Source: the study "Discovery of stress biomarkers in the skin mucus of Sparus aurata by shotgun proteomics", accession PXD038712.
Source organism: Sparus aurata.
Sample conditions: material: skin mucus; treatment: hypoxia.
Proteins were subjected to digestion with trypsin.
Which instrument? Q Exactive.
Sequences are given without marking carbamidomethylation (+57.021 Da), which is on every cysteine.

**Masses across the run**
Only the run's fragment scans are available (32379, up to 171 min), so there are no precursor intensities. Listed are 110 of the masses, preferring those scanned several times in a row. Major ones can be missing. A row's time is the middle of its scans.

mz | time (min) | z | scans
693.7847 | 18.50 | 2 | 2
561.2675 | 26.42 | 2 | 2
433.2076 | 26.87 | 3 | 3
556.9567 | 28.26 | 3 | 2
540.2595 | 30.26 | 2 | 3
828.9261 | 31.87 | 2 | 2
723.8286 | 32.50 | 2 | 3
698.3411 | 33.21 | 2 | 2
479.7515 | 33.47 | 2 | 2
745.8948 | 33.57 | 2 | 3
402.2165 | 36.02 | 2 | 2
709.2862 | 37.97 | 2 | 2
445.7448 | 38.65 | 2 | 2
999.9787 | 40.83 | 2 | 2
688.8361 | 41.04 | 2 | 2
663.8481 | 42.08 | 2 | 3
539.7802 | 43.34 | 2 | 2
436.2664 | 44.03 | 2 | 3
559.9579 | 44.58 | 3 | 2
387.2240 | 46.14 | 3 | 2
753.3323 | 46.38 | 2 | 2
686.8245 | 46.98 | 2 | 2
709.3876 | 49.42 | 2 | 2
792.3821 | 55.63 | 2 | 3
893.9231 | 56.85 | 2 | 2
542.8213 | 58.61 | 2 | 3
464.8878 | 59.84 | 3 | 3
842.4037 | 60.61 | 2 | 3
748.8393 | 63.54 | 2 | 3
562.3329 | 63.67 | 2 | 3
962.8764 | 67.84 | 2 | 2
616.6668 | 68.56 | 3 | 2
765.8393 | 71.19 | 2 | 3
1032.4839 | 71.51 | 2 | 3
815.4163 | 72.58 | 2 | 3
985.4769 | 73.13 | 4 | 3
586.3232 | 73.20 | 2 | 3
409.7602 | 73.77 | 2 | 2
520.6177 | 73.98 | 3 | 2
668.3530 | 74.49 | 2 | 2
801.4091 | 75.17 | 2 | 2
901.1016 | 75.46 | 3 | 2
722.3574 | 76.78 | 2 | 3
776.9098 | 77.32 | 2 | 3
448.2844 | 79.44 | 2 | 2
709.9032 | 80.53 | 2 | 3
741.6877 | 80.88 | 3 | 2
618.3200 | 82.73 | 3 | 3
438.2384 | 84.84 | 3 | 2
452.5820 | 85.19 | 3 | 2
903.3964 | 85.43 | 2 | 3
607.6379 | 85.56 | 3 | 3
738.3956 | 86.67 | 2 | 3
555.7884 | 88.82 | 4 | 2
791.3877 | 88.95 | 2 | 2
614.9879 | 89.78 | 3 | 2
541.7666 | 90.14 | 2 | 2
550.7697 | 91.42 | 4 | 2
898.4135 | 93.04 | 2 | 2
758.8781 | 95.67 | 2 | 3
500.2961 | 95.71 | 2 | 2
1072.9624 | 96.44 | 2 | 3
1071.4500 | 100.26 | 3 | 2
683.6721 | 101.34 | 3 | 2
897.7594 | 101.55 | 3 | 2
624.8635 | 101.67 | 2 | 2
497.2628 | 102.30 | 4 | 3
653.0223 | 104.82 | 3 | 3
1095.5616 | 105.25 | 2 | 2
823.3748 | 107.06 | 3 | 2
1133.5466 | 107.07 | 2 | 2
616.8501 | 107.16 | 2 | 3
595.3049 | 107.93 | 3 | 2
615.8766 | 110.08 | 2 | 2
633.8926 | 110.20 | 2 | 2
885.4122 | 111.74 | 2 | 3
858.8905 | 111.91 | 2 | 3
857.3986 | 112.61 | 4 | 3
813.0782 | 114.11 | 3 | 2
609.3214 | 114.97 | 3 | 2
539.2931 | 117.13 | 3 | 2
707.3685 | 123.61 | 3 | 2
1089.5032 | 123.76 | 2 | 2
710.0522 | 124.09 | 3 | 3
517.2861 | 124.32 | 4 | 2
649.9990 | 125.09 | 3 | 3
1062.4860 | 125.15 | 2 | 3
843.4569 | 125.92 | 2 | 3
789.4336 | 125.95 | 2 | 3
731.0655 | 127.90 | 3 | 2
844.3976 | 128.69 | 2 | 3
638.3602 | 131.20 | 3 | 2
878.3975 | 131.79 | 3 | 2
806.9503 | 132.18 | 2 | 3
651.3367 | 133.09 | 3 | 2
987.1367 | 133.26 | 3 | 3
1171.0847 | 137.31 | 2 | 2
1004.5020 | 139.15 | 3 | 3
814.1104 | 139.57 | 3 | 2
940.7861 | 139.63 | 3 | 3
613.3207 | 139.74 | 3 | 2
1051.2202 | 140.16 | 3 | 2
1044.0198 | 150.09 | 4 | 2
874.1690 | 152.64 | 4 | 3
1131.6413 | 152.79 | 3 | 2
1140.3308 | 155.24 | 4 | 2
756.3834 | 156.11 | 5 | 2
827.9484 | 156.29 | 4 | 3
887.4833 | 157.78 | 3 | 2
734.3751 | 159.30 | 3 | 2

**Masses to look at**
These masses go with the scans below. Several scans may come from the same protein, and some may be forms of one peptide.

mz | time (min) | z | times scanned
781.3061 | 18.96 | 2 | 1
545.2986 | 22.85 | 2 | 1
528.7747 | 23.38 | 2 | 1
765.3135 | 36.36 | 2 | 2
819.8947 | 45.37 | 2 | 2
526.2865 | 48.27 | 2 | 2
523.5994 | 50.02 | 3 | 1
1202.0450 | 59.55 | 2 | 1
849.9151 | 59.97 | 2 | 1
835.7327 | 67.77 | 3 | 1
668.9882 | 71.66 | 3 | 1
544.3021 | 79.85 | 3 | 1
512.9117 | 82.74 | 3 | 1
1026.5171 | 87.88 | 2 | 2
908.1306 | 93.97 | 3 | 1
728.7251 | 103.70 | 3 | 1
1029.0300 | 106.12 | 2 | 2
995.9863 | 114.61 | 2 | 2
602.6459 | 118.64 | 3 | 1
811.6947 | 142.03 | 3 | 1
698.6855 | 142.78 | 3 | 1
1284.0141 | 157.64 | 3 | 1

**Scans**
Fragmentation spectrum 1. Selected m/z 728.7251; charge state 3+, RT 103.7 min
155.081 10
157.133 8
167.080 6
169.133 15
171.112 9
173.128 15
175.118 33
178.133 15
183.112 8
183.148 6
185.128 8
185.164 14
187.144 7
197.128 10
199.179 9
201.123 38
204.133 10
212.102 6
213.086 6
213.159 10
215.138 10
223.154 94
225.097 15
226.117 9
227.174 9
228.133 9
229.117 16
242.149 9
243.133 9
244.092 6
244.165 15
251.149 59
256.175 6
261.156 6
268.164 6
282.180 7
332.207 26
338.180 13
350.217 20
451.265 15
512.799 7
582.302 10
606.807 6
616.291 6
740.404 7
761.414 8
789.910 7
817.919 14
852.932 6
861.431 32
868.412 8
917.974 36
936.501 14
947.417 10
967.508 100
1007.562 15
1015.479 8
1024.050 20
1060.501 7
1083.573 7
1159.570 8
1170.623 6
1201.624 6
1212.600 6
Matched peaks: 175.118 is y1 +R; 512.799 is y9++; 817.919 is y15++; 861.431 is y16++ +S; 917.974 is y17++ +L; 967.508 is y18++ +V; 1024.050 is y19++ +I; 251.149 is b2 +HI; 350.217 is b3 +V; 740.404 is y6-NH3; 1007.562 is y9-NH3; 1170.623 is y10-NH3; 332.207 is b3-H2O; 223.154 is a2; 155.081 is PG internal; 171.112 is GL internal; 173.128 is LS-CO internal; 183.112 is LS-H2O internal; 185.164 is IV-CO internal; 201.123 is LS internal; 213.159 is IV internal; 215.138 is LE-CO internal; 243.133 is LE internal; 268.164 is PGL internal
Peptide: HIVLSGGTTMYPGLPSRLER, 90%
From: Zgc:101810 (zgc:101810, A0A671VKG1)

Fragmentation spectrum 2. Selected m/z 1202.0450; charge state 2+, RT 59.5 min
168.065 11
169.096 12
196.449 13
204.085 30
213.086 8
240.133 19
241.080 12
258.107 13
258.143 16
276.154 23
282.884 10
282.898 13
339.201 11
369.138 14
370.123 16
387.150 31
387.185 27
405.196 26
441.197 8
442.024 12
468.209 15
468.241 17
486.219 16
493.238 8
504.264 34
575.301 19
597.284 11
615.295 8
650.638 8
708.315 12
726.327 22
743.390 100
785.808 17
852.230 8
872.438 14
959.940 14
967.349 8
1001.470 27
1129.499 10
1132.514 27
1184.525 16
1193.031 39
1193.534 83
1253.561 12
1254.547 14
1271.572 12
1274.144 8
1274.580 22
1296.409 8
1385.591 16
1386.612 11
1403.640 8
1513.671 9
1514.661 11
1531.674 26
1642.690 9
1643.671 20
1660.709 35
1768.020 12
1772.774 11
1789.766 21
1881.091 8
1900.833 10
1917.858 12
Matched peaks: 276.154 is y2 +EK; 405.196 is y3 +E; 504.264 is y4 +V; 575.301 is y5 +A; 743.390 is y7 +PA; 872.438 is y8 +E; 1001.470 is y9 +E; 1132.514 is y10 +M; 1274.580 is y12 +AA; 1789.766 is y16; 1917.858 is y17 +K; 258.107 is b2 +QE; 387.150 is b3 +E; 486.219 is b4 +V; 1129.499 is b9; 1271.572 is b11 +AA; 1531.674 is b13 +ME; 1660.709 is b14 +E; 258.143 is y2-H2O; 387.185 is y3-H2O; 1900.833 is y17-NH3; 241.080 is b2-NH3; 369.138 is b3-H2O; 370.123 is b3-NH3; 468.209 is b4-H2O; 597.284 is b5-NH3; 726.327 is b6-NH3; 1253.561 is b11-H2O; 1254.547 is b11-NH3; 1385.591 is b12-NH3; 1642.690 is b14-H2O; 1643.671 is b14-NH3; 1193.031 is prec-H2O++; 1193.534 is prec-NH3++; 169.096 is PA internal; 240.133 is PAA internal; 339.201 is PAAV internal; 468.241 is PAAVE internal
Peptide: QEEVKEEEQAAMEEPAAVEEK, 98%
From: Keratin, type II cytoskeletal 8-like (LOC115583920, A0A671XHD7) (or a close relative)

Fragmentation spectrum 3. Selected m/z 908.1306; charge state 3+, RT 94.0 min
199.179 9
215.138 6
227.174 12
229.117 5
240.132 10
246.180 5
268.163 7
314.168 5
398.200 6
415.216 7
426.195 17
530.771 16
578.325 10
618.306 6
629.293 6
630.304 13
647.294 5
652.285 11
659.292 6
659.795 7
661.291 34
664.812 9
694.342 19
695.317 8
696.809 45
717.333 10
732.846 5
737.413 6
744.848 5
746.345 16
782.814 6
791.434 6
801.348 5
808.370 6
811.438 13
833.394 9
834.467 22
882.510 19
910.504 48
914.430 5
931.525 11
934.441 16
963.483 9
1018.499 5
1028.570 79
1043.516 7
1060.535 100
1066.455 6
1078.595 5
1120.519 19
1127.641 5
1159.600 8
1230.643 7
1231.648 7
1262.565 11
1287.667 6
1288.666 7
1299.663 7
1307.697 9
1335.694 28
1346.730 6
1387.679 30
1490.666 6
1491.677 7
Matched peaks: 246.180 is y2 +VK; 618.306 is y6; 833.394 is y8 +SQ; 934.441 is y9 +T; 1120.519 is y10 +W; 1387.679 is y13 +PGL; 694.342 is y13++; 811.438 is b8; 910.504 is b9 +V; 1078.595 is b11 +PA; 1335.694 is b14 +AGE; 882.510 is a9; 1307.697 is a14; 240.132 is PAA internal; 268.163 is AVP internal; 426.195 is PAAGE internal
Peptide: AQRPSSLAVPAAGEPGLWTSQGDAEVK, 90%
From: Long-chain-fatty-acid--CoA ligase ACSBG2 (ACSBG2, A0A671WSG9)

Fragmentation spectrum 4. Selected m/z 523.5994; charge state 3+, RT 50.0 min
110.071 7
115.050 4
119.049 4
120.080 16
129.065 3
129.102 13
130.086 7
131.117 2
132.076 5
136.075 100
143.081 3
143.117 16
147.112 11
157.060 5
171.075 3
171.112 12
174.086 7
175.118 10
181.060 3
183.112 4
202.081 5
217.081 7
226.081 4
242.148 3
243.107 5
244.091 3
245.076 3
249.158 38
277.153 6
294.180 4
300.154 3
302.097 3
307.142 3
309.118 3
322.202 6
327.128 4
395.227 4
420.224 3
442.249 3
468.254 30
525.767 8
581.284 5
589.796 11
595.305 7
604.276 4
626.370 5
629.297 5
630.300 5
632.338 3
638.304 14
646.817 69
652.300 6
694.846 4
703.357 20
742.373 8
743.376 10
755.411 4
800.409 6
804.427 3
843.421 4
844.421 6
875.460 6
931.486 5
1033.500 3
Matched peaks: 175.118 is y1 +R; 322.202 is y5++; 468.254 is y7++ +YE; 525.767 is y8++ +D; 589.796 is y9++ +Q; 646.817 is y10++ +N; 703.357 is y11++ +L; 277.153 is b2 +YL; 442.249 is y3-NH3; 626.370 is y5-NH3; 755.411 is y6-NH3; 1033.500 is y8-NH3; 581.284 is y9-NH3++; 638.304 is y10-NH3++; 694.846 is y11-NH3++; 249.158 is a2; 243.107 is NQ internal; 244.091 is QD internal; 136.075 is immonium Y
Peptide: YLNQDYEALRQR, 99%
From: Calpain-2 catalytic subunit (CAPN2, A0A671TE09)
Probable second peptide in the scan: NSTFAETFK (2+, m/z 522.75): 147.112 is y1; 202.081 is b2; 294.180 is y2; 395.227 is y3; 595.305 is y5; 742.373 is y6; 843.421 is y7

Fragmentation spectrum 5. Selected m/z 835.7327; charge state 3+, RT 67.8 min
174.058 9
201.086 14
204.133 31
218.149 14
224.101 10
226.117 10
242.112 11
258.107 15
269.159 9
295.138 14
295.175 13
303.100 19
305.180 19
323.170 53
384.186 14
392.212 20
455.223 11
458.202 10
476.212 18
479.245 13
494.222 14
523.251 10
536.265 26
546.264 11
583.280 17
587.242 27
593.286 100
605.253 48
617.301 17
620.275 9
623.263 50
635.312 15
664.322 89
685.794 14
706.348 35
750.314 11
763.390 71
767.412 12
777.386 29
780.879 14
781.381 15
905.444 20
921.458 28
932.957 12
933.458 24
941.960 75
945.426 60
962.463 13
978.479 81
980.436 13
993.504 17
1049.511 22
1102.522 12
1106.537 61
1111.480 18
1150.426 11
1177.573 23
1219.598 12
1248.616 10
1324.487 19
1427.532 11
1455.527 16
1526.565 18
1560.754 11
Matched peaks: 392.212 is y4; 479.245 is y5 +S; 593.286 is y6 +N; 1106.537 is y11-H2O; 617.301 is b12-H2O++
Peptide: QSRLSSSSSTTEEDGIFVNSASSK picked at isotope +1, 25%; alternatively NTNKDPEIPPAYSTMDLVNEEK, 25%
The evidence is split between these peptides.

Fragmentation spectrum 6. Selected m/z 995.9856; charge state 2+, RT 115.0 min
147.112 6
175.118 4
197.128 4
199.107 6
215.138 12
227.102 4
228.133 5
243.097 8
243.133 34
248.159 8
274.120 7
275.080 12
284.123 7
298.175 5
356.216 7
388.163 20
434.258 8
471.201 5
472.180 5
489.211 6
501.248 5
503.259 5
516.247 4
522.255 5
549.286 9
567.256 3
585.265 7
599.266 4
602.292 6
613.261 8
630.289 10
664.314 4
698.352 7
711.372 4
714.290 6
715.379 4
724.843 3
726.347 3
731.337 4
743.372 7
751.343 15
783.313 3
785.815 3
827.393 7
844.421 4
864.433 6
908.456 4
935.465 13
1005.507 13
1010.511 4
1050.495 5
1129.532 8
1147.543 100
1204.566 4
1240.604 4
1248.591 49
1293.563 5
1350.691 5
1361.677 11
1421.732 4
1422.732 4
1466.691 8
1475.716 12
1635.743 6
Matched peaks: 147.112 is y1 +K; 248.159 is y2 +T; 434.258 is y4 +SV; 549.286 is y5 +D; 664.314 is y6 +D; 751.343 is y7 +S; 864.433 is y8 +L; 935.465 is y9 +A; 1050.495 is y10 +D; 1147.543 is y11 +P; 1248.591 is y12 +T; 1361.677 is y13 +L; 1475.716 is y14 +N; 1635.743 is y15 +C; 243.133 is b2 +LE; 356.216 is b3 +I; 516.247 is b4 +C; 630.289 is b5 +N; 743.372 is b6 +L; 844.421 is b7 +T; 1129.532 is y11-H2O; 613.261 is b5-NH3; 726.347 is b6-NH3; 827.393 is b7-NH3; 215.138 is a2; 602.292 is a5; 715.379 is a6; 199.107 is TP internal; 228.133 is NL internal; 274.120 is IC internal; 275.080 is CN internal; 284.123 is PDA internal; 388.163 is ICN internal; 489.211 is CNLT internal; 501.248 is ICNL internal; 599.266 is PDALSD internal
Peptide: LEICNLTPDALSDDSVTK, 99%
From: Calpain-2 catalytic subunit (CAPN2, A0A671TE09)

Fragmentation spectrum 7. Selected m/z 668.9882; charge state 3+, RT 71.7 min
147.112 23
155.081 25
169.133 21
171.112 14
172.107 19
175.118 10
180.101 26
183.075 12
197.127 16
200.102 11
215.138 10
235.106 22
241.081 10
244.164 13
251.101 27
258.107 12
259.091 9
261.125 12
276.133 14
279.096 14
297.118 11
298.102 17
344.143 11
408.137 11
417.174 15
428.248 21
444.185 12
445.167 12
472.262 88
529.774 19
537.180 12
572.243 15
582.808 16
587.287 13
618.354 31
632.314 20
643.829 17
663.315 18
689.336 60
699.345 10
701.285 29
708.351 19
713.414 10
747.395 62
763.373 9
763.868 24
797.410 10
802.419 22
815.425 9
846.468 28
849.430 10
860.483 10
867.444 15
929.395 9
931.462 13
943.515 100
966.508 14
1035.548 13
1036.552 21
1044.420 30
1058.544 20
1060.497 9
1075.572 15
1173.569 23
Matched peaks: 147.112 is y1 +K; 618.354 is y5; 747.395 is y6 +E; 846.468 is y7 +V; 943.515 is y8 +P; 472.262 is y8++; 1058.544 is y9 +D; 529.774 is y9++; 1173.569 is y10 +D; 587.287 is y10++; 643.829 is y11++ +L; 708.351 is y12++ +E; 200.102 is b2 +QA; 699.345 is y12-H2O++; 763.373 is y13-H2O++; 763.868 is y13-NH3++; 183.075 is b2-NH3; 297.118 is b3-H2O; 298.102 is b3-NH3; 444.185 is b4-H2O; 445.167 is b4-NH3; 572.243 is b5-H2O; 701.285 is b6-H2O; 929.395 is b8-H2O; 1044.420 is b9-H2O; 172.107 is a2; 663.315 is prec-NH3+++; 169.133 is PV-CO internal; 197.127 is PV internal; 258.107 is QE internal; 276.133 is FQ internal; 344.143 is LDD internal
Peptide: QADFQELDDPVESRVEK, 99%
From: Calpain-2 catalytic subunit (CAPN2, A0A671TE09)

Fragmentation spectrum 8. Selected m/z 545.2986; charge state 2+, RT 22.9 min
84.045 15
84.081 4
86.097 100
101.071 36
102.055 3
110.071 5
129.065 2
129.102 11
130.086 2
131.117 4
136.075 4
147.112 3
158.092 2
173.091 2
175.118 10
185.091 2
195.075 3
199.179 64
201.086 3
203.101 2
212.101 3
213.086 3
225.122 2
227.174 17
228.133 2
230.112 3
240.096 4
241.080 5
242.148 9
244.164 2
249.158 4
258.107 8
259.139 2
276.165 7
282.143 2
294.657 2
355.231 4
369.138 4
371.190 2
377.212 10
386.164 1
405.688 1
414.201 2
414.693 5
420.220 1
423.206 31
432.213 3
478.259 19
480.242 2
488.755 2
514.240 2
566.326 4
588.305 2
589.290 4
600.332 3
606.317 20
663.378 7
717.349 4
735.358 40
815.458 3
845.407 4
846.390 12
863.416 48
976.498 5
Matched peaks: 175.118 is y1 +R; 276.165 is y2 +T; 377.212 is y3 +T; 478.259 is y4 +T; 606.317 is y5 +Q; 735.358 is y6 +E; 863.416 is y7 +Q; 432.213 is y7++; 976.498 is y8 +L; 488.755 is y8++; 227.174 is b2 +LL; 355.231 is b3 +Q; 158.092 is y1-NH3; 259.139 is y2-NH3; 588.305 is y5-H2O; 589.290 is y5-NH3; 294.657 is y5-H2O++; 717.349 is y6-H2O; 845.407 is y7-H2O; 846.390 is y7-NH3; 423.206 is y7-H2O++; 480.242 is y8-NH3++; 199.179 is a2; 185.091 is TT-H2O internal; 203.101 is TT internal; 212.101 is QT-H2O internal; 230.112 is QT internal; 240.096 is QE-H2O internal; 242.148 is LQ internal; 258.107 is QE internal; 371.190 is LQE internal; 386.164 is QEQ internal; 84.045 is immonium E-H2O; 86.097 is immonium L/I; 101.071 is immonium Q; 102.055 is immonium E
Peptide: LLQEQTTTR, 99%
From: Keratin, type II cytoskeletal 8-like (LOC115583920, A0A671XHD7) (or a close relative)

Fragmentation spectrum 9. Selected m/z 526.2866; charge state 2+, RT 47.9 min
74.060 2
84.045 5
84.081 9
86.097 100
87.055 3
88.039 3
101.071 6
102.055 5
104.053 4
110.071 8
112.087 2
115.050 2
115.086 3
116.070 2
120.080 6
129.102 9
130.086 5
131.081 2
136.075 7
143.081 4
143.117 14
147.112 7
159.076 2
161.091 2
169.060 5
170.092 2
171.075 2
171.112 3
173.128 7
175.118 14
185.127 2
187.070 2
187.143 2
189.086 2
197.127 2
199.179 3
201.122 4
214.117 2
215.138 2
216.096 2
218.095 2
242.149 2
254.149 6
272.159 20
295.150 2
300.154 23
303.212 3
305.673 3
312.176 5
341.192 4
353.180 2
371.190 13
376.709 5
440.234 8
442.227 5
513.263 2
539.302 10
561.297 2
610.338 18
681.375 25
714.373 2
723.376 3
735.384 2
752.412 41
Matched peaks: 175.118 is y1 +R; 312.176 is y2 +H; 440.234 is y3 +Q; 539.302 is y4 +V; 610.338 is y5 +A; 305.673 is y5++; 681.375 is y6 +A; 341.192 is y6++; 752.412 is y7 +A; 376.709 is y7++; 187.070 is b2 +(ac)-SG; 300.154 is b3 +I; 371.190 is b4 +A; 442.227 is b5 +A; 513.263 is b6 +A; 295.150 is y2-NH3; 735.384 is y7-NH3; 169.060 is b2-H2O; 353.180 is b4-H2O; 102.055 is a1; 159.076 is a2; 272.159 is a3; 115.086 is AA-CO internal; 143.081 is AA internal; 143.117 is GI-CO internal; 171.112 is GI internal; 185.127 is IA internal; 214.117 is AAA internal; 242.149 is GIA internal; 84.045 is immonium Q-NH3; 86.097 is immonium L/I; 101.071 is immonium Q; 110.071 is immonium H; 112.087 is immonium R-NH3
Peptide: (ac)-SGIAAAVQHR, 99%
From: Calpain-2 catalytic subunit (CAPN2, A0A671TE09)

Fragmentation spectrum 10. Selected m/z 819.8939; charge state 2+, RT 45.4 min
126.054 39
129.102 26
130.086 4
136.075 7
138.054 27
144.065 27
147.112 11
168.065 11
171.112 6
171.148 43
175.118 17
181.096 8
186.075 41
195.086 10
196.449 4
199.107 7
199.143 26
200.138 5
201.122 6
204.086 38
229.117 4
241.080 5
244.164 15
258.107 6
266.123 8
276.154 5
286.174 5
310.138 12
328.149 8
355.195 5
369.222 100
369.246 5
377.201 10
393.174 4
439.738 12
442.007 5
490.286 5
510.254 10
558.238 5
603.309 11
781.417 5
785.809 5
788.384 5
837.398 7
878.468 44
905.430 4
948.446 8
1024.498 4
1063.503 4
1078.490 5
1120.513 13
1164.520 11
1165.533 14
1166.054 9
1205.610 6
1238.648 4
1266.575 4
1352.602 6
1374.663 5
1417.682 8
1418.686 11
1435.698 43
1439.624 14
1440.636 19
Matched peaks: 147.112 is y1 +K; 276.154 is y2 +E; 377.201 is y3 +T; 490.286 is y4 +L; 948.446 is y8; 1164.520 is y10 +SE; 1352.602 is y12 +ST; 1439.624 is y13 +S; 199.143 is b2 +VV; 286.174 is b3 +S; 129.102 is y1-H2O; 130.086 is y1-NH3; 355.195 is b4-H2O; 171.148 is a2; 1165.533 is y10 iso1; 1440.636 is y13 iso1
Peptide: VVSSTSEEEEALTEK picked at isotope +1, 90%
From: Oxidation resistance protein 1 (OXR1, A0A671VIS8)

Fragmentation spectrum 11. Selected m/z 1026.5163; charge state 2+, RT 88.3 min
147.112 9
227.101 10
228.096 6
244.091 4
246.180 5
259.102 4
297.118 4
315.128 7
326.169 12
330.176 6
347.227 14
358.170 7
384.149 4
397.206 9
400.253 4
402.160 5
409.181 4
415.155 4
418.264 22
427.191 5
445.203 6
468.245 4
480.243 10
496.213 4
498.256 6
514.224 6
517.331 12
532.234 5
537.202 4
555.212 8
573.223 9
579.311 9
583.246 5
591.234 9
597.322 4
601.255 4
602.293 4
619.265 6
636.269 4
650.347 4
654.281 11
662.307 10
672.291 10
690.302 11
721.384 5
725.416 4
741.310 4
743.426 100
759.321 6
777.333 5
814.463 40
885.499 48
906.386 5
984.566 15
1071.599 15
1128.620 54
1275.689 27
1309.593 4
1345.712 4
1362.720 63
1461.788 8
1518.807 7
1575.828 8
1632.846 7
Matched peaks: 147.112 is y1 +K; 246.180 is y2 +V; 347.227 is y3 +T; 418.264 is y4 +A; 517.331 is y5 +V; 743.426 is y7 +PE; 814.463 is y8 +A; 885.499 is y9 +A; 984.566 is y10 +V; 1071.599 is y11 +S; 1128.620 is y12 +G; 1275.689 is y13 +F; 1362.720 is y14 +S; 1461.788 is y15 +V; 1518.807 is y16 +G; 1575.828 is y17 +G; 1632.846 is y18 +G; 591.234 is b8; 690.302 is b9 +V; 777.333 is b10 +S; 1309.593 is b16; 400.253 is y4-H2O; 725.416 is y7-H2O; 228.096 is b3-H2O; 315.128 is b4-H2O; 402.160 is b5-H2O; 573.223 is b8-H2O; 672.291 is b9-H2O; 759.321 is b10-H2O; 906.386 is b11-H2O; 662.307 is a9; 227.101 is PE internal; 259.102 is SGGG internal; 326.169 is PEV internal; 397.206 is APEV internal; 498.256 is PEVAT internal; 597.322 is PEVATV internal
Peptide: ASSSSGGGVSFGSVAAPEVATVK, 99%
From: Keratin, type II cytoskeletal 8-like (LOC115583920, A0A671XHD7) (or a close relative)

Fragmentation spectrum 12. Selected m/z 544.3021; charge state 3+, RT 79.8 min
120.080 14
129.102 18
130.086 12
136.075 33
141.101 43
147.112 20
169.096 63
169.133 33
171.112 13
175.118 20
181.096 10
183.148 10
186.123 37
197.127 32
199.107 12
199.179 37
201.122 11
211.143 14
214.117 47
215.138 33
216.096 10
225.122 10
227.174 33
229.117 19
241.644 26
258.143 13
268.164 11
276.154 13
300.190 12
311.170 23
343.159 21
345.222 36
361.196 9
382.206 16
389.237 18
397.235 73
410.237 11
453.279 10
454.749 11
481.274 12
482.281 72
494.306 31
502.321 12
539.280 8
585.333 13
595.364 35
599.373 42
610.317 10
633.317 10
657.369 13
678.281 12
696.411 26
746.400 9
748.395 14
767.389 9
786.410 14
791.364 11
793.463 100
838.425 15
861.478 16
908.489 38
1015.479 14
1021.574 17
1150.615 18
Matched peaks: 175.118 is y1 +R; 345.222 is y3 +GI; 482.281 is y4 +H; 241.644 is y4++; 595.364 is y5 +I; 696.411 is y6 +T; 793.463 is y7 +P; 397.235 is y7++; 908.489 is y8 +D; 454.749 is y8++; 1021.574 is y9 +I; 1150.615 is y10 +E; 169.096 is b2 +AP; 268.164 is b3 +V; 382.206 is b4 +N; 481.274 is b5 +V; 610.317 is b6 +E; 838.425 is b8 +ID; 141.101 is a2; 453.279 is a5; 169.133 is PV-CO internal; 171.112 is GI internal; 181.096 is PT-H2O internal; 186.123 is VN-CO internal; 197.127 is PV internal; 199.107 is PT internal; 201.122 is VE-CO internal; 214.117 is VN internal; 215.138 is TI internal; 229.117 is VE internal; 311.170 is PVN internal; 343.159 is NVE internal; 410.237 is PVNV internal; 539.280 is PVNVE internal
Peptide: APVNVEIDPTIHGIR, 99%
From: Keratin, type II cytoskeletal 8-like (LOC115583920, A0A671XHD7) (or a close relative)

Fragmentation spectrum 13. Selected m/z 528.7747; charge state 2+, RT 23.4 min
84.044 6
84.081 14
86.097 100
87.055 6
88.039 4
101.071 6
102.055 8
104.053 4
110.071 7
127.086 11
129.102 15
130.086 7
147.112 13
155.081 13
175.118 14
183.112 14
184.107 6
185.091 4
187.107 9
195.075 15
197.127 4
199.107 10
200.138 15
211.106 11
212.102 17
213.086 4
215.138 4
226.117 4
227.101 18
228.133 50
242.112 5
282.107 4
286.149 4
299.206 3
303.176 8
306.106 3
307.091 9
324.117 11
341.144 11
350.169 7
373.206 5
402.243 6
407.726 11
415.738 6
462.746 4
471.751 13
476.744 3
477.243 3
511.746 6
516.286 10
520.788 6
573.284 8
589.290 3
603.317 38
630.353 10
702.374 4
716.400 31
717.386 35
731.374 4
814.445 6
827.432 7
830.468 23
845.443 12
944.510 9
Matched peaks: 175.118 is y1 +R; 303.176 is y2 +Q; 402.243 is y3 +V; 516.286 is y4 +N; 603.317 is y5 +S; 716.400 is y6 +I; 845.443 is y7 +E; 471.751 is y8++ +P; 212.102 is b2 +NP; 341.144 is b3 +E; 286.149 is y2-NH3; 827.432 is y7-H2O; 462.746 is y8-H2O++; 195.075 is b2-NH3; 324.117 is b3-NH3; 87.055 is a1; 184.107 is a2; 199.107 is PE-CO internal; 200.138 is VQ-CO internal; 227.101 is PE internal; 228.133 is VQ internal; 84.044 is immonium E-H2O; 86.097 is immonium L/I; 101.071 is immonium Q; 102.055 is immonium E
Peptide: NPEISNVQR, 99%
From: WASP like actin nucleation promoting factor (WASL, A0A671Z227)

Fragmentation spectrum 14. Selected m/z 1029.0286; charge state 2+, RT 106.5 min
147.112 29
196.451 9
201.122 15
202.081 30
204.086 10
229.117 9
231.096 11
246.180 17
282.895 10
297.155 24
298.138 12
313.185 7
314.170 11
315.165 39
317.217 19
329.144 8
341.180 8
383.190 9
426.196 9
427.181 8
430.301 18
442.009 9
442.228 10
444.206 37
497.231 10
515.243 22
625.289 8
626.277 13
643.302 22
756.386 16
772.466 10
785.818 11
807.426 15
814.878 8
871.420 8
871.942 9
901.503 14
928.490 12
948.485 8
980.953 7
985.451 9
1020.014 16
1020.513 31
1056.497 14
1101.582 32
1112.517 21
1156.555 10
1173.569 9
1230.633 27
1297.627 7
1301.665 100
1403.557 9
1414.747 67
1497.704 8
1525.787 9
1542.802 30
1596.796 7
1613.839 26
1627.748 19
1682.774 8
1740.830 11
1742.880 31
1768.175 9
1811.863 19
Matched peaks: 147.112 is y1 +K; 246.180 is y2 +V; 317.217 is y3 +A; 430.301 is y4 +I; 772.466 is y7 +RGE; 901.503 is y8 +E; 1101.582 is y10 +AE; 1230.633 is y11 +E; 1301.665 is y12 +A; 1414.747 is y13 +I; 1542.802 is y14 +Q; 1613.839 is y15 +A; 807.426 is y15++; 1742.880 is y16 +E; 871.942 is y16++; 928.490 is y17++ +L; 202.081 is b2 +NS; 315.165 is b3 +L; 444.206 is b4 +E; 515.243 is b5 +A; 643.302 is b6 +Q; 756.386 is b7 +I; 1627.748 is b15; 1740.830 is b16 +I; 1811.863 is b17 +A; 1525.787 is y14-NH3; 297.155 is b3-H2O; 298.138 is b3-NH3; 426.196 is b4-H2O; 427.181 is b4-NH3; 497.231 is b5-H2O; 625.289 is b6-H2O; 626.277 is b6-NH3; 1020.014 is prec-H2O++; 1020.513 is prec-NH3++; 201.122 is SL internal; 313.185 is AQI internal; 314.170 is LEA internal; 329.144 is EAQ internal; 442.228 is LEAQ internal
Peptide: NSLEAQIAEAEERGEIAVK, 99%
From: Keratin, type II cytoskeletal 8-like (LOC115583920, A0A671XHD7) (or a close relative)

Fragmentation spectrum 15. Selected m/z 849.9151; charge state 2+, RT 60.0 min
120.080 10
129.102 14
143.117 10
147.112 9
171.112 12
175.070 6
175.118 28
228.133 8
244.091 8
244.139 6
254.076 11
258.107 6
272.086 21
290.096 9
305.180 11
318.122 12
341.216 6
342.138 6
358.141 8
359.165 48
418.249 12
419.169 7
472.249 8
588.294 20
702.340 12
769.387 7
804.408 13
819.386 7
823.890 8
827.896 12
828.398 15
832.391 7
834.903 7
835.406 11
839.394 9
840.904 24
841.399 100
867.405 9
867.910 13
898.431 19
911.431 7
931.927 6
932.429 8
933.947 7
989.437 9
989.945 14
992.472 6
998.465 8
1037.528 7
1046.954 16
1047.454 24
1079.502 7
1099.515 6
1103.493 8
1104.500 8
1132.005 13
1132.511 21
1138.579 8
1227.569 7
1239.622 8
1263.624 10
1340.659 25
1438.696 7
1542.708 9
Matched peaks: 175.118 is y1 +R; 911.431 is y8; 998.465 is y9 +S; 1099.515 is y10 +T; 1227.569 is y11 +Q; 1340.659 is y12 +I; 1542.708 is y14 +SD; 244.139 is b2 +RS; 359.165 is b3 +D; 472.249 is b4 +I; 992.472 is b9; 1079.502 is b10 +S; 1263.624 is b12 +LA; 318.122 is y2-NH3; 419.169 is y3-NH3; 342.138 is b3-NH3; 840.904 is prec-H2O++; 841.399 is prec-NH3++; 120.080 is immonium F
Peptide: RSDIQTSGFSLATCR, 99%
From: Calpain-2 catalytic subunit (CAPN2, A0A671TE09)
Probable second peptide in the scan: DSSMSSSAPMEAQTTVVHNPADGTK (3+, m/z 850.05): 147.112 is y1; 290.096 is b3; 305.180 is y3; 588.294 is y6; 702.340 is y7; 839.394 is y8; 1037.528 is y10; 1138.579 is y11; 1239.622 is y12

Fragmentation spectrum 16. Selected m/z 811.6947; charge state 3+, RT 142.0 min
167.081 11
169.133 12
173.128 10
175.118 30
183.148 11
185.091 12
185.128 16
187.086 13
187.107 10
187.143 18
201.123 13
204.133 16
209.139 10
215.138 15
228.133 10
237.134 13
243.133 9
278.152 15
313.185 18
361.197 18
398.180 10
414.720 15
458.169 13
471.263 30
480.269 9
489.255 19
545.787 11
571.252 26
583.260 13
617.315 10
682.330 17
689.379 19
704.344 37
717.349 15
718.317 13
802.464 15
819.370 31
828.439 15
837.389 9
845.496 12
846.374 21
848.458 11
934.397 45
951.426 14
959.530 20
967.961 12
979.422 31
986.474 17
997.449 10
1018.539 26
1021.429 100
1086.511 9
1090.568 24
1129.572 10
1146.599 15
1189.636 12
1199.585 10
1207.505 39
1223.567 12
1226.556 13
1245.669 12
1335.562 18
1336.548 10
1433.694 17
Matched peaks: 175.118 is y1 +R; 361.197 is y2 +W; 489.255 is y3 +Q; 617.315 is y4 +Q; 704.344 is y5 +S; 819.370 is y6 +D; 934.397 is y7 +D; 1021.429 is y8 +S; 1207.505 is y9 +W; 1335.562 is y11 +GA; 398.180 is b3 +NPW; 583.260 is b5 +GQ; 682.330 is b6 +V; 997.449 is b8 +EW; 1226.556 is b11 +TGA
Peptide: NPWGQVEWTGAWSDDSQQWR, 99%
From: Calpain-2 catalytic subunit (CAPN2, A0A671TE09)
Probable second peptide in the scan: CPEALFQPSFLGMESCGIHETTYNSIMK (4+, m/z 812.62): 278.152 is y2; 458.169 is b4; 571.252 is b5; 718.317 is b6; 846.374 is b7; 1086.511 is y9; 1223.567 is y10

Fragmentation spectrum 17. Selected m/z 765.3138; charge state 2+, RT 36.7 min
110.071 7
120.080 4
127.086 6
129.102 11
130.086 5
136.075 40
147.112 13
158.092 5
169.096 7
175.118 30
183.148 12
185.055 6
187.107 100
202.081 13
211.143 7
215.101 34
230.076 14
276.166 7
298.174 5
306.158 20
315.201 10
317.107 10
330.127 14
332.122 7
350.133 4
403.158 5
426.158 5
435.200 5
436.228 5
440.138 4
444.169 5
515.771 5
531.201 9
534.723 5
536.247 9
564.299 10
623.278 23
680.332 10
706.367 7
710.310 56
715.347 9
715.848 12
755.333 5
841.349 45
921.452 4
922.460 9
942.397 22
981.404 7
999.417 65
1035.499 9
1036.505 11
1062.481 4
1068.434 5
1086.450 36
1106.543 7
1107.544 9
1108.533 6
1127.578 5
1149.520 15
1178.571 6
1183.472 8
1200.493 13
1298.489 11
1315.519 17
Matched peaks: 175.118 is y1 +R; 306.158 is y2 +M; 435.200 is y3 +E; 536.247 is y4 +T; 623.278 is y5 +S; 710.310 is y6 +S; 841.349 is y7 +M; 942.397 is y8 +T; 999.417 is y9 +G; 1086.450 is y10 +S; 1200.493 is y11 +N; 1315.519 is y12 +D; 215.101 is b2 +DV; 330.127 is b3 +D; 444.169 is b4 +N; 531.201 is b5 +S; 158.092 is y1-NH3; 981.404 is y9-H2O; 1068.434 is y10-H2O; 534.723 is y10-H2O++; 1183.472 is y11-NH3; 1298.489 is y12-NH3; 426.158 is b4-H2O; 187.107 is a2; 202.081 is NS internal; 230.076 is DN internal; 317.107 is DNS internal
Peptide: DVDNSGTMSSTEMR, 99%
From: Calpain-2 catalytic subunit (CAPN2, A0A671TE09)
Probable second peptide in the scan: EGYAANSQSLTETR (2+, m/z 763.86): 276.166 is y2; 350.133 is b3; 706.367 is y6; 1035.499 is y9; 1106.543 is y10

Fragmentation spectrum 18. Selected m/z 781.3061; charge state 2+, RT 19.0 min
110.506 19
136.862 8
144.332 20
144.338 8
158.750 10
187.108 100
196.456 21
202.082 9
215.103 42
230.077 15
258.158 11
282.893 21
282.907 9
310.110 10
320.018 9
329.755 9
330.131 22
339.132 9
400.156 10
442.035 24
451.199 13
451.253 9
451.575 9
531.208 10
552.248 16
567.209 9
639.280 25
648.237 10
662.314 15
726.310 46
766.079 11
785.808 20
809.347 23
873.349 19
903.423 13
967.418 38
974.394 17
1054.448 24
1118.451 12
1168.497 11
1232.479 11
Relative to scan 17, this peptide measures about 31.98 Da heavier. Recurring here: that scan's b2, b3 and b5. Shifted by that mass: scan 17's y7 to 873.349, y8 to 974.394, y10 to 1118.451.
Matched peaks: 451.199 is y3 +EM(ox)R; 552.248 is y4 +T; 639.280 is y5 +S; 726.310 is y6 +S; 873.349 is y7 +M(ox); 974.394 is y8 +T; 1118.451 is y10 +SG; 215.103 is b2 +DV; 330.131 is b3 +D; 531.208 is b5 +NS; 258.158 is y2-CH4SO; 662.314 is y6-CH4SO; 809.347 is y7-CH4SO; 967.418 is y9-CH4SO; 1054.448 is y10-CH4SO; 1168.497 is y11-CH4SO; 187.108 is a2; 202.082 is NS internal; 230.077 is DN internal
Peptide: DVDNSGTM(ox)SSTEM(ox)R, 99%
From: Calpain-2 catalytic subunit (CAPN2, A0A671TE09)

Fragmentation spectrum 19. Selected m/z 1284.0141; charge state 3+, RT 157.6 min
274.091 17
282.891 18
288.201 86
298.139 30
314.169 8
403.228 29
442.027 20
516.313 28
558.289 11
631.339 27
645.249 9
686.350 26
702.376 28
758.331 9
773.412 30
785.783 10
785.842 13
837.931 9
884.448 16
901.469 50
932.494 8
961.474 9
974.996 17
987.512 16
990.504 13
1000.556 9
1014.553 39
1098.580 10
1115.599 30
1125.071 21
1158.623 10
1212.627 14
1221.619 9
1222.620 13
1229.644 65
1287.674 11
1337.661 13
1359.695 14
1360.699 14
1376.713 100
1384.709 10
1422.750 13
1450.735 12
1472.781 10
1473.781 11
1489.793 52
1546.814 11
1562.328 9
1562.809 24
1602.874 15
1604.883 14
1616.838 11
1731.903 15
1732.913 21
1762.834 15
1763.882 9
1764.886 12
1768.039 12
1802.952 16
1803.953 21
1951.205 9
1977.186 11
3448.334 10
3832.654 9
Matched peaks: 288.201 is y2 +LR; 403.228 is y3 +D; 516.313 is y4 +I; 631.339 is y5 +D; 702.376 is y6 +A; 773.412 is y7 +A; 901.469 is y8 +Q; 1014.553 is y9 +I; 1115.599 is y10 +T; 1229.644 is y11 +N; 1376.713 is y12 +F; 1489.793 is y13 +L; 1602.874 is y14 +L; 1802.952 is y16 +AE; 686.350 is b7; 961.474 is b9 +FQ; 974.996 is b19++; 884.448 is y8-NH3; 1098.580 is y10-NH3; 1212.627 is y11-NH3; 1359.695 is y12-NH3; 1472.781 is y13-NH3; 1616.838 is b15-H2O; 298.139 is APE internal; 314.169 is EAL internal; 558.289 is PEALF internal; 1360.699 is y12-NH3 iso1; 1473.781 is y13-NH3 iso1; 1803.953 is y16 iso1
Peptide: FGAPEALFQPHLINVEGAGVAELLFNTIQAADIDLR, 99%
From: Zgc:101810 (zgc:101810, A0A671VKG1)

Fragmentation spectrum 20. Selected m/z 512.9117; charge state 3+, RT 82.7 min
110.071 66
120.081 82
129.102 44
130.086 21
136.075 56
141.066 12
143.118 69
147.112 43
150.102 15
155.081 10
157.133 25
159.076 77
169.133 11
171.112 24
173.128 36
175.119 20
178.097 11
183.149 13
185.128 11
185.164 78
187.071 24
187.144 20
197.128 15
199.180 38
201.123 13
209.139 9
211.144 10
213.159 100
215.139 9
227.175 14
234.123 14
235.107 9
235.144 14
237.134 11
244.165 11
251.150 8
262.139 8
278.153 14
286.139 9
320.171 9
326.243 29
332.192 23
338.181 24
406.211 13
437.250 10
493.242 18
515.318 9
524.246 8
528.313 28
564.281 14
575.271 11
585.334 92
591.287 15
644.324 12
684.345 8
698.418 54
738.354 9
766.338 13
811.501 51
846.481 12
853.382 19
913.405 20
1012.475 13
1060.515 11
Matched peaks: none made
Peptide: no confident match

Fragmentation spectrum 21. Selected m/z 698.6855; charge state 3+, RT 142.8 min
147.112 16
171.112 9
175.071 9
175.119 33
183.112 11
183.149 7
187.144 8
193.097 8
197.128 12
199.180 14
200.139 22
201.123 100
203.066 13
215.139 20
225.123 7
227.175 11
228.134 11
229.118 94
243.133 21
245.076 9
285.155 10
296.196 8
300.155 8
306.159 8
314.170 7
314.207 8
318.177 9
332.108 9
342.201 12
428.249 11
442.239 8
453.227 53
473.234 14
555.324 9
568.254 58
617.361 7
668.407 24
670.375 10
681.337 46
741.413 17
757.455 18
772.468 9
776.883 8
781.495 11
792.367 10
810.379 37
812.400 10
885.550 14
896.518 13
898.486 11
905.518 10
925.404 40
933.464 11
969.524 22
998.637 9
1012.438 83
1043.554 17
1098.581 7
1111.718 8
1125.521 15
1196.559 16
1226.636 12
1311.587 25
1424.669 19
Matched peaks: 175.119 is y1 +R; 306.159 is y2 +M; 453.227 is y3 +F; 568.254 is y4 +D; 681.337 is y5 +I; 810.379 is y6 +E; 925.404 is y7 +D; 1012.438 is y8 +S; 1125.521 is y9 +L; 1196.559 is y10 +A; 1311.587 is y11 +D; 1424.669 is y12 +L; 776.883 is y13++ +K; 812.400 is y14++ +A; 933.464 is y16++ +LE; 229.118 is b2 +VE; 342.201 is b3 +L; 670.375 is b6 +EAK; 898.486 is b8 +LD; 969.524 is b9 +A; 792.367 is y6-H2O; 201.123 is a2; 314.207 is a3; 175.071 is SD-CO internal; 200.139 is AK internal; 203.066 is SD internal; 215.139 is EL-CO internal; 225.123 is EL-H2O internal; 243.133 is EL internal; 245.076 is DE internal; 300.155 is LDA internal; 314.170 is LEA internal; 332.108 is SDE internal; 428.249 is AKLD internal
Peptide: VELEAKLDALSDEIDFMR, 99%
From: Keratin, type II cytoskeletal 8-like (LOC115583920, A0A671XHD7) (or a close relative)

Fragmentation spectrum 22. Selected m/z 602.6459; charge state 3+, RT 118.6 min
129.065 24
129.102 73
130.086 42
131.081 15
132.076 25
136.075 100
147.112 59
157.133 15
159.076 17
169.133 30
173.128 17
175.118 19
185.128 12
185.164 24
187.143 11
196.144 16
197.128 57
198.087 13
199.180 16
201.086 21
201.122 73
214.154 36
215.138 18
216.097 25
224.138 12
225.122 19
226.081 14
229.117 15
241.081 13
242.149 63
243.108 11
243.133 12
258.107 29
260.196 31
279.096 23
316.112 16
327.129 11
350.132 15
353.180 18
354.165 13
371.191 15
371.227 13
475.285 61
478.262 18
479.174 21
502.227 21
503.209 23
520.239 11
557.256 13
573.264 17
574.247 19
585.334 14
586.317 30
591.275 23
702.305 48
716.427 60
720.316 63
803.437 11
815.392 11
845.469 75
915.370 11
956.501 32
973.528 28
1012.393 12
Matched peaks: 147.112 is y1 +K; 260.196 is y2 +I; 475.285 is y4 +SQ; 716.427 is y6 +LQ; 845.469 is y7 +E; 973.528 is y8 +Q; 242.149 is b2 +QI; 520.239 is b4 +YD; 591.275 is b5 +A; 720.316 is b6 +E; 129.102 is y1-H2O; 130.086 is y1-NH3; 371.227 is y3-NH3; 585.334 is y5-H2O; 586.317 is y5-NH3; 956.501 is y8-NH3; 478.262 is y8-H2O++; 224.138 is b2-H2O; 225.122 is b2-NH3; 502.227 is b4-H2O; 503.209 is b4-NH3; 573.264 is b5-H2O; 574.247 is b5-NH3; 702.305 is b6-H2O; 815.392 is b7-H2O; 214.154 is a2; 198.087 is QS-H2O internal; 201.086 is AE internal; 215.138 is EI-CO internal; 216.097 is QS internal; 243.133 is EI internal; 258.107 is QE internal; 279.096 is YD internal; 316.112 is DAE internal; 350.132 is YDA internal; 353.180 is EIQ-H2O internal; 371.191 is EIQ internal; 479.174 is YDAE internal; 136.075 is immonium Y
Peptide: QIYDAEIQELQSQIK, 99%
From: Keratin, type II cytoskeletal 8-like (LOC115583920, A0A671XHD7) (or a close relative)

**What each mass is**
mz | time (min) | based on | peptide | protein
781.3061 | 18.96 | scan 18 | DVDNSGTM(ox)SSTEM(ox)R | CAPN2
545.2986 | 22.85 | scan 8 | LLQEQTTTR | Keratin, type II cytoskeletal 8-like (A0A671XHD7) (or a close relative)
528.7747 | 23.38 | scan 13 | NPEISNVQR | WASL
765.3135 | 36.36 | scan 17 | DVDNSGTMSSTEMR | CAPN2
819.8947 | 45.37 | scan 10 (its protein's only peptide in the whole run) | VVSSTSEEEEALTEK picked at isotope +1 | OXR1 (rests on one peptide)
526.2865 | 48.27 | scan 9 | (ac)-SGIAAAVQHR | CAPN2
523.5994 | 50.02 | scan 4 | YLNQDYEALRQR | CAPN2
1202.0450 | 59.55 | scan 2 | QEEVKEEEQAAMEEPAAVEEK | Keratin, type II cytoskeletal 8-like (A0A671XHD7) (or a close relative)
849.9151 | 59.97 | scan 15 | RSDIQTSGFSLATCR | CAPN2
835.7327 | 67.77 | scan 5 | QSRLSSSSSTTEEDGIFVNSASSK picked at isotope +1 (only a guess) | -
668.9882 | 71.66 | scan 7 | QADFQELDDPVESRVEK | CAPN2
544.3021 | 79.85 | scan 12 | APVNVEIDPTIHGIR | Keratin, type II cytoskeletal 8-like (A0A671XHD7) (or a close relative)
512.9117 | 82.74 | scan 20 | not assigned | -
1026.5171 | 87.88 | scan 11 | ASSSSGGGVSFGSVAAPEVATVK | Keratin, type II cytoskeletal 8-like (A0A671XHD7) (or a close relative)
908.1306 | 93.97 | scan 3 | AQRPSSLAVPAAGEPGLWTSQGDAEVK | ACSBG2
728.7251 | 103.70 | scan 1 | HIVLSGGTTMYPGLPSRLER | Zgc:101810 (A0A671VKG1)
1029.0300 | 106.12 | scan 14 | NSLEAQIAEAEERGEIAVK | Keratin, type II cytoskeletal 8-like (A0A671XHD7) (or a close relative)
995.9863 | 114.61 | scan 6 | LEICNLTPDALSDDSVTK | CAPN2
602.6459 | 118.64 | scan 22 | QIYDAEIQELQSQIK | Keratin, type II cytoskeletal 8-like (A0A671XHD7) (or a close relative)
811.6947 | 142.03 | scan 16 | NPWGQVEWTGAWSDDSQQWR | CAPN2
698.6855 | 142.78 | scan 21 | VELEAKLDALSDEIDFMR | Keratin, type II cytoskeletal 8-like (A0A671XHD7) (or a close relative)
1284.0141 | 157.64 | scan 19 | FGAPEALFQPHLINVEGAGVAELLFNTIQAADIDLR | Zgc:101810 (A0A671VKG1)

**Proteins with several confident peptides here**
- Scans 1 and 19: 2 peptides of Zgc:101810 (zgc:101810, A0A671VKG1). These scans cover residues 259-294 and 302-321 of its 396 residues.
- Scans 2, 8, 11, 12, 14, 21 and 22: 7 peptides of Keratin, type II cytoskeletal 8-like (LOC115583920, A0A671XHD7). These scans cover residues 143-157, 194-202, 277-309, 398-416, 510-532 and 578-598 of its 613 residues.
- Scans 4, 6, 7, 9, 15, 16, 17 and 18: 7 peptides of Calpain-2 catalytic subunit (CAPN2, A0A671TE09). These scans cover residues 2-11, 27-38, 287-306, 339-356, 503-519, 561-575 and 612-625 of its 691 residues.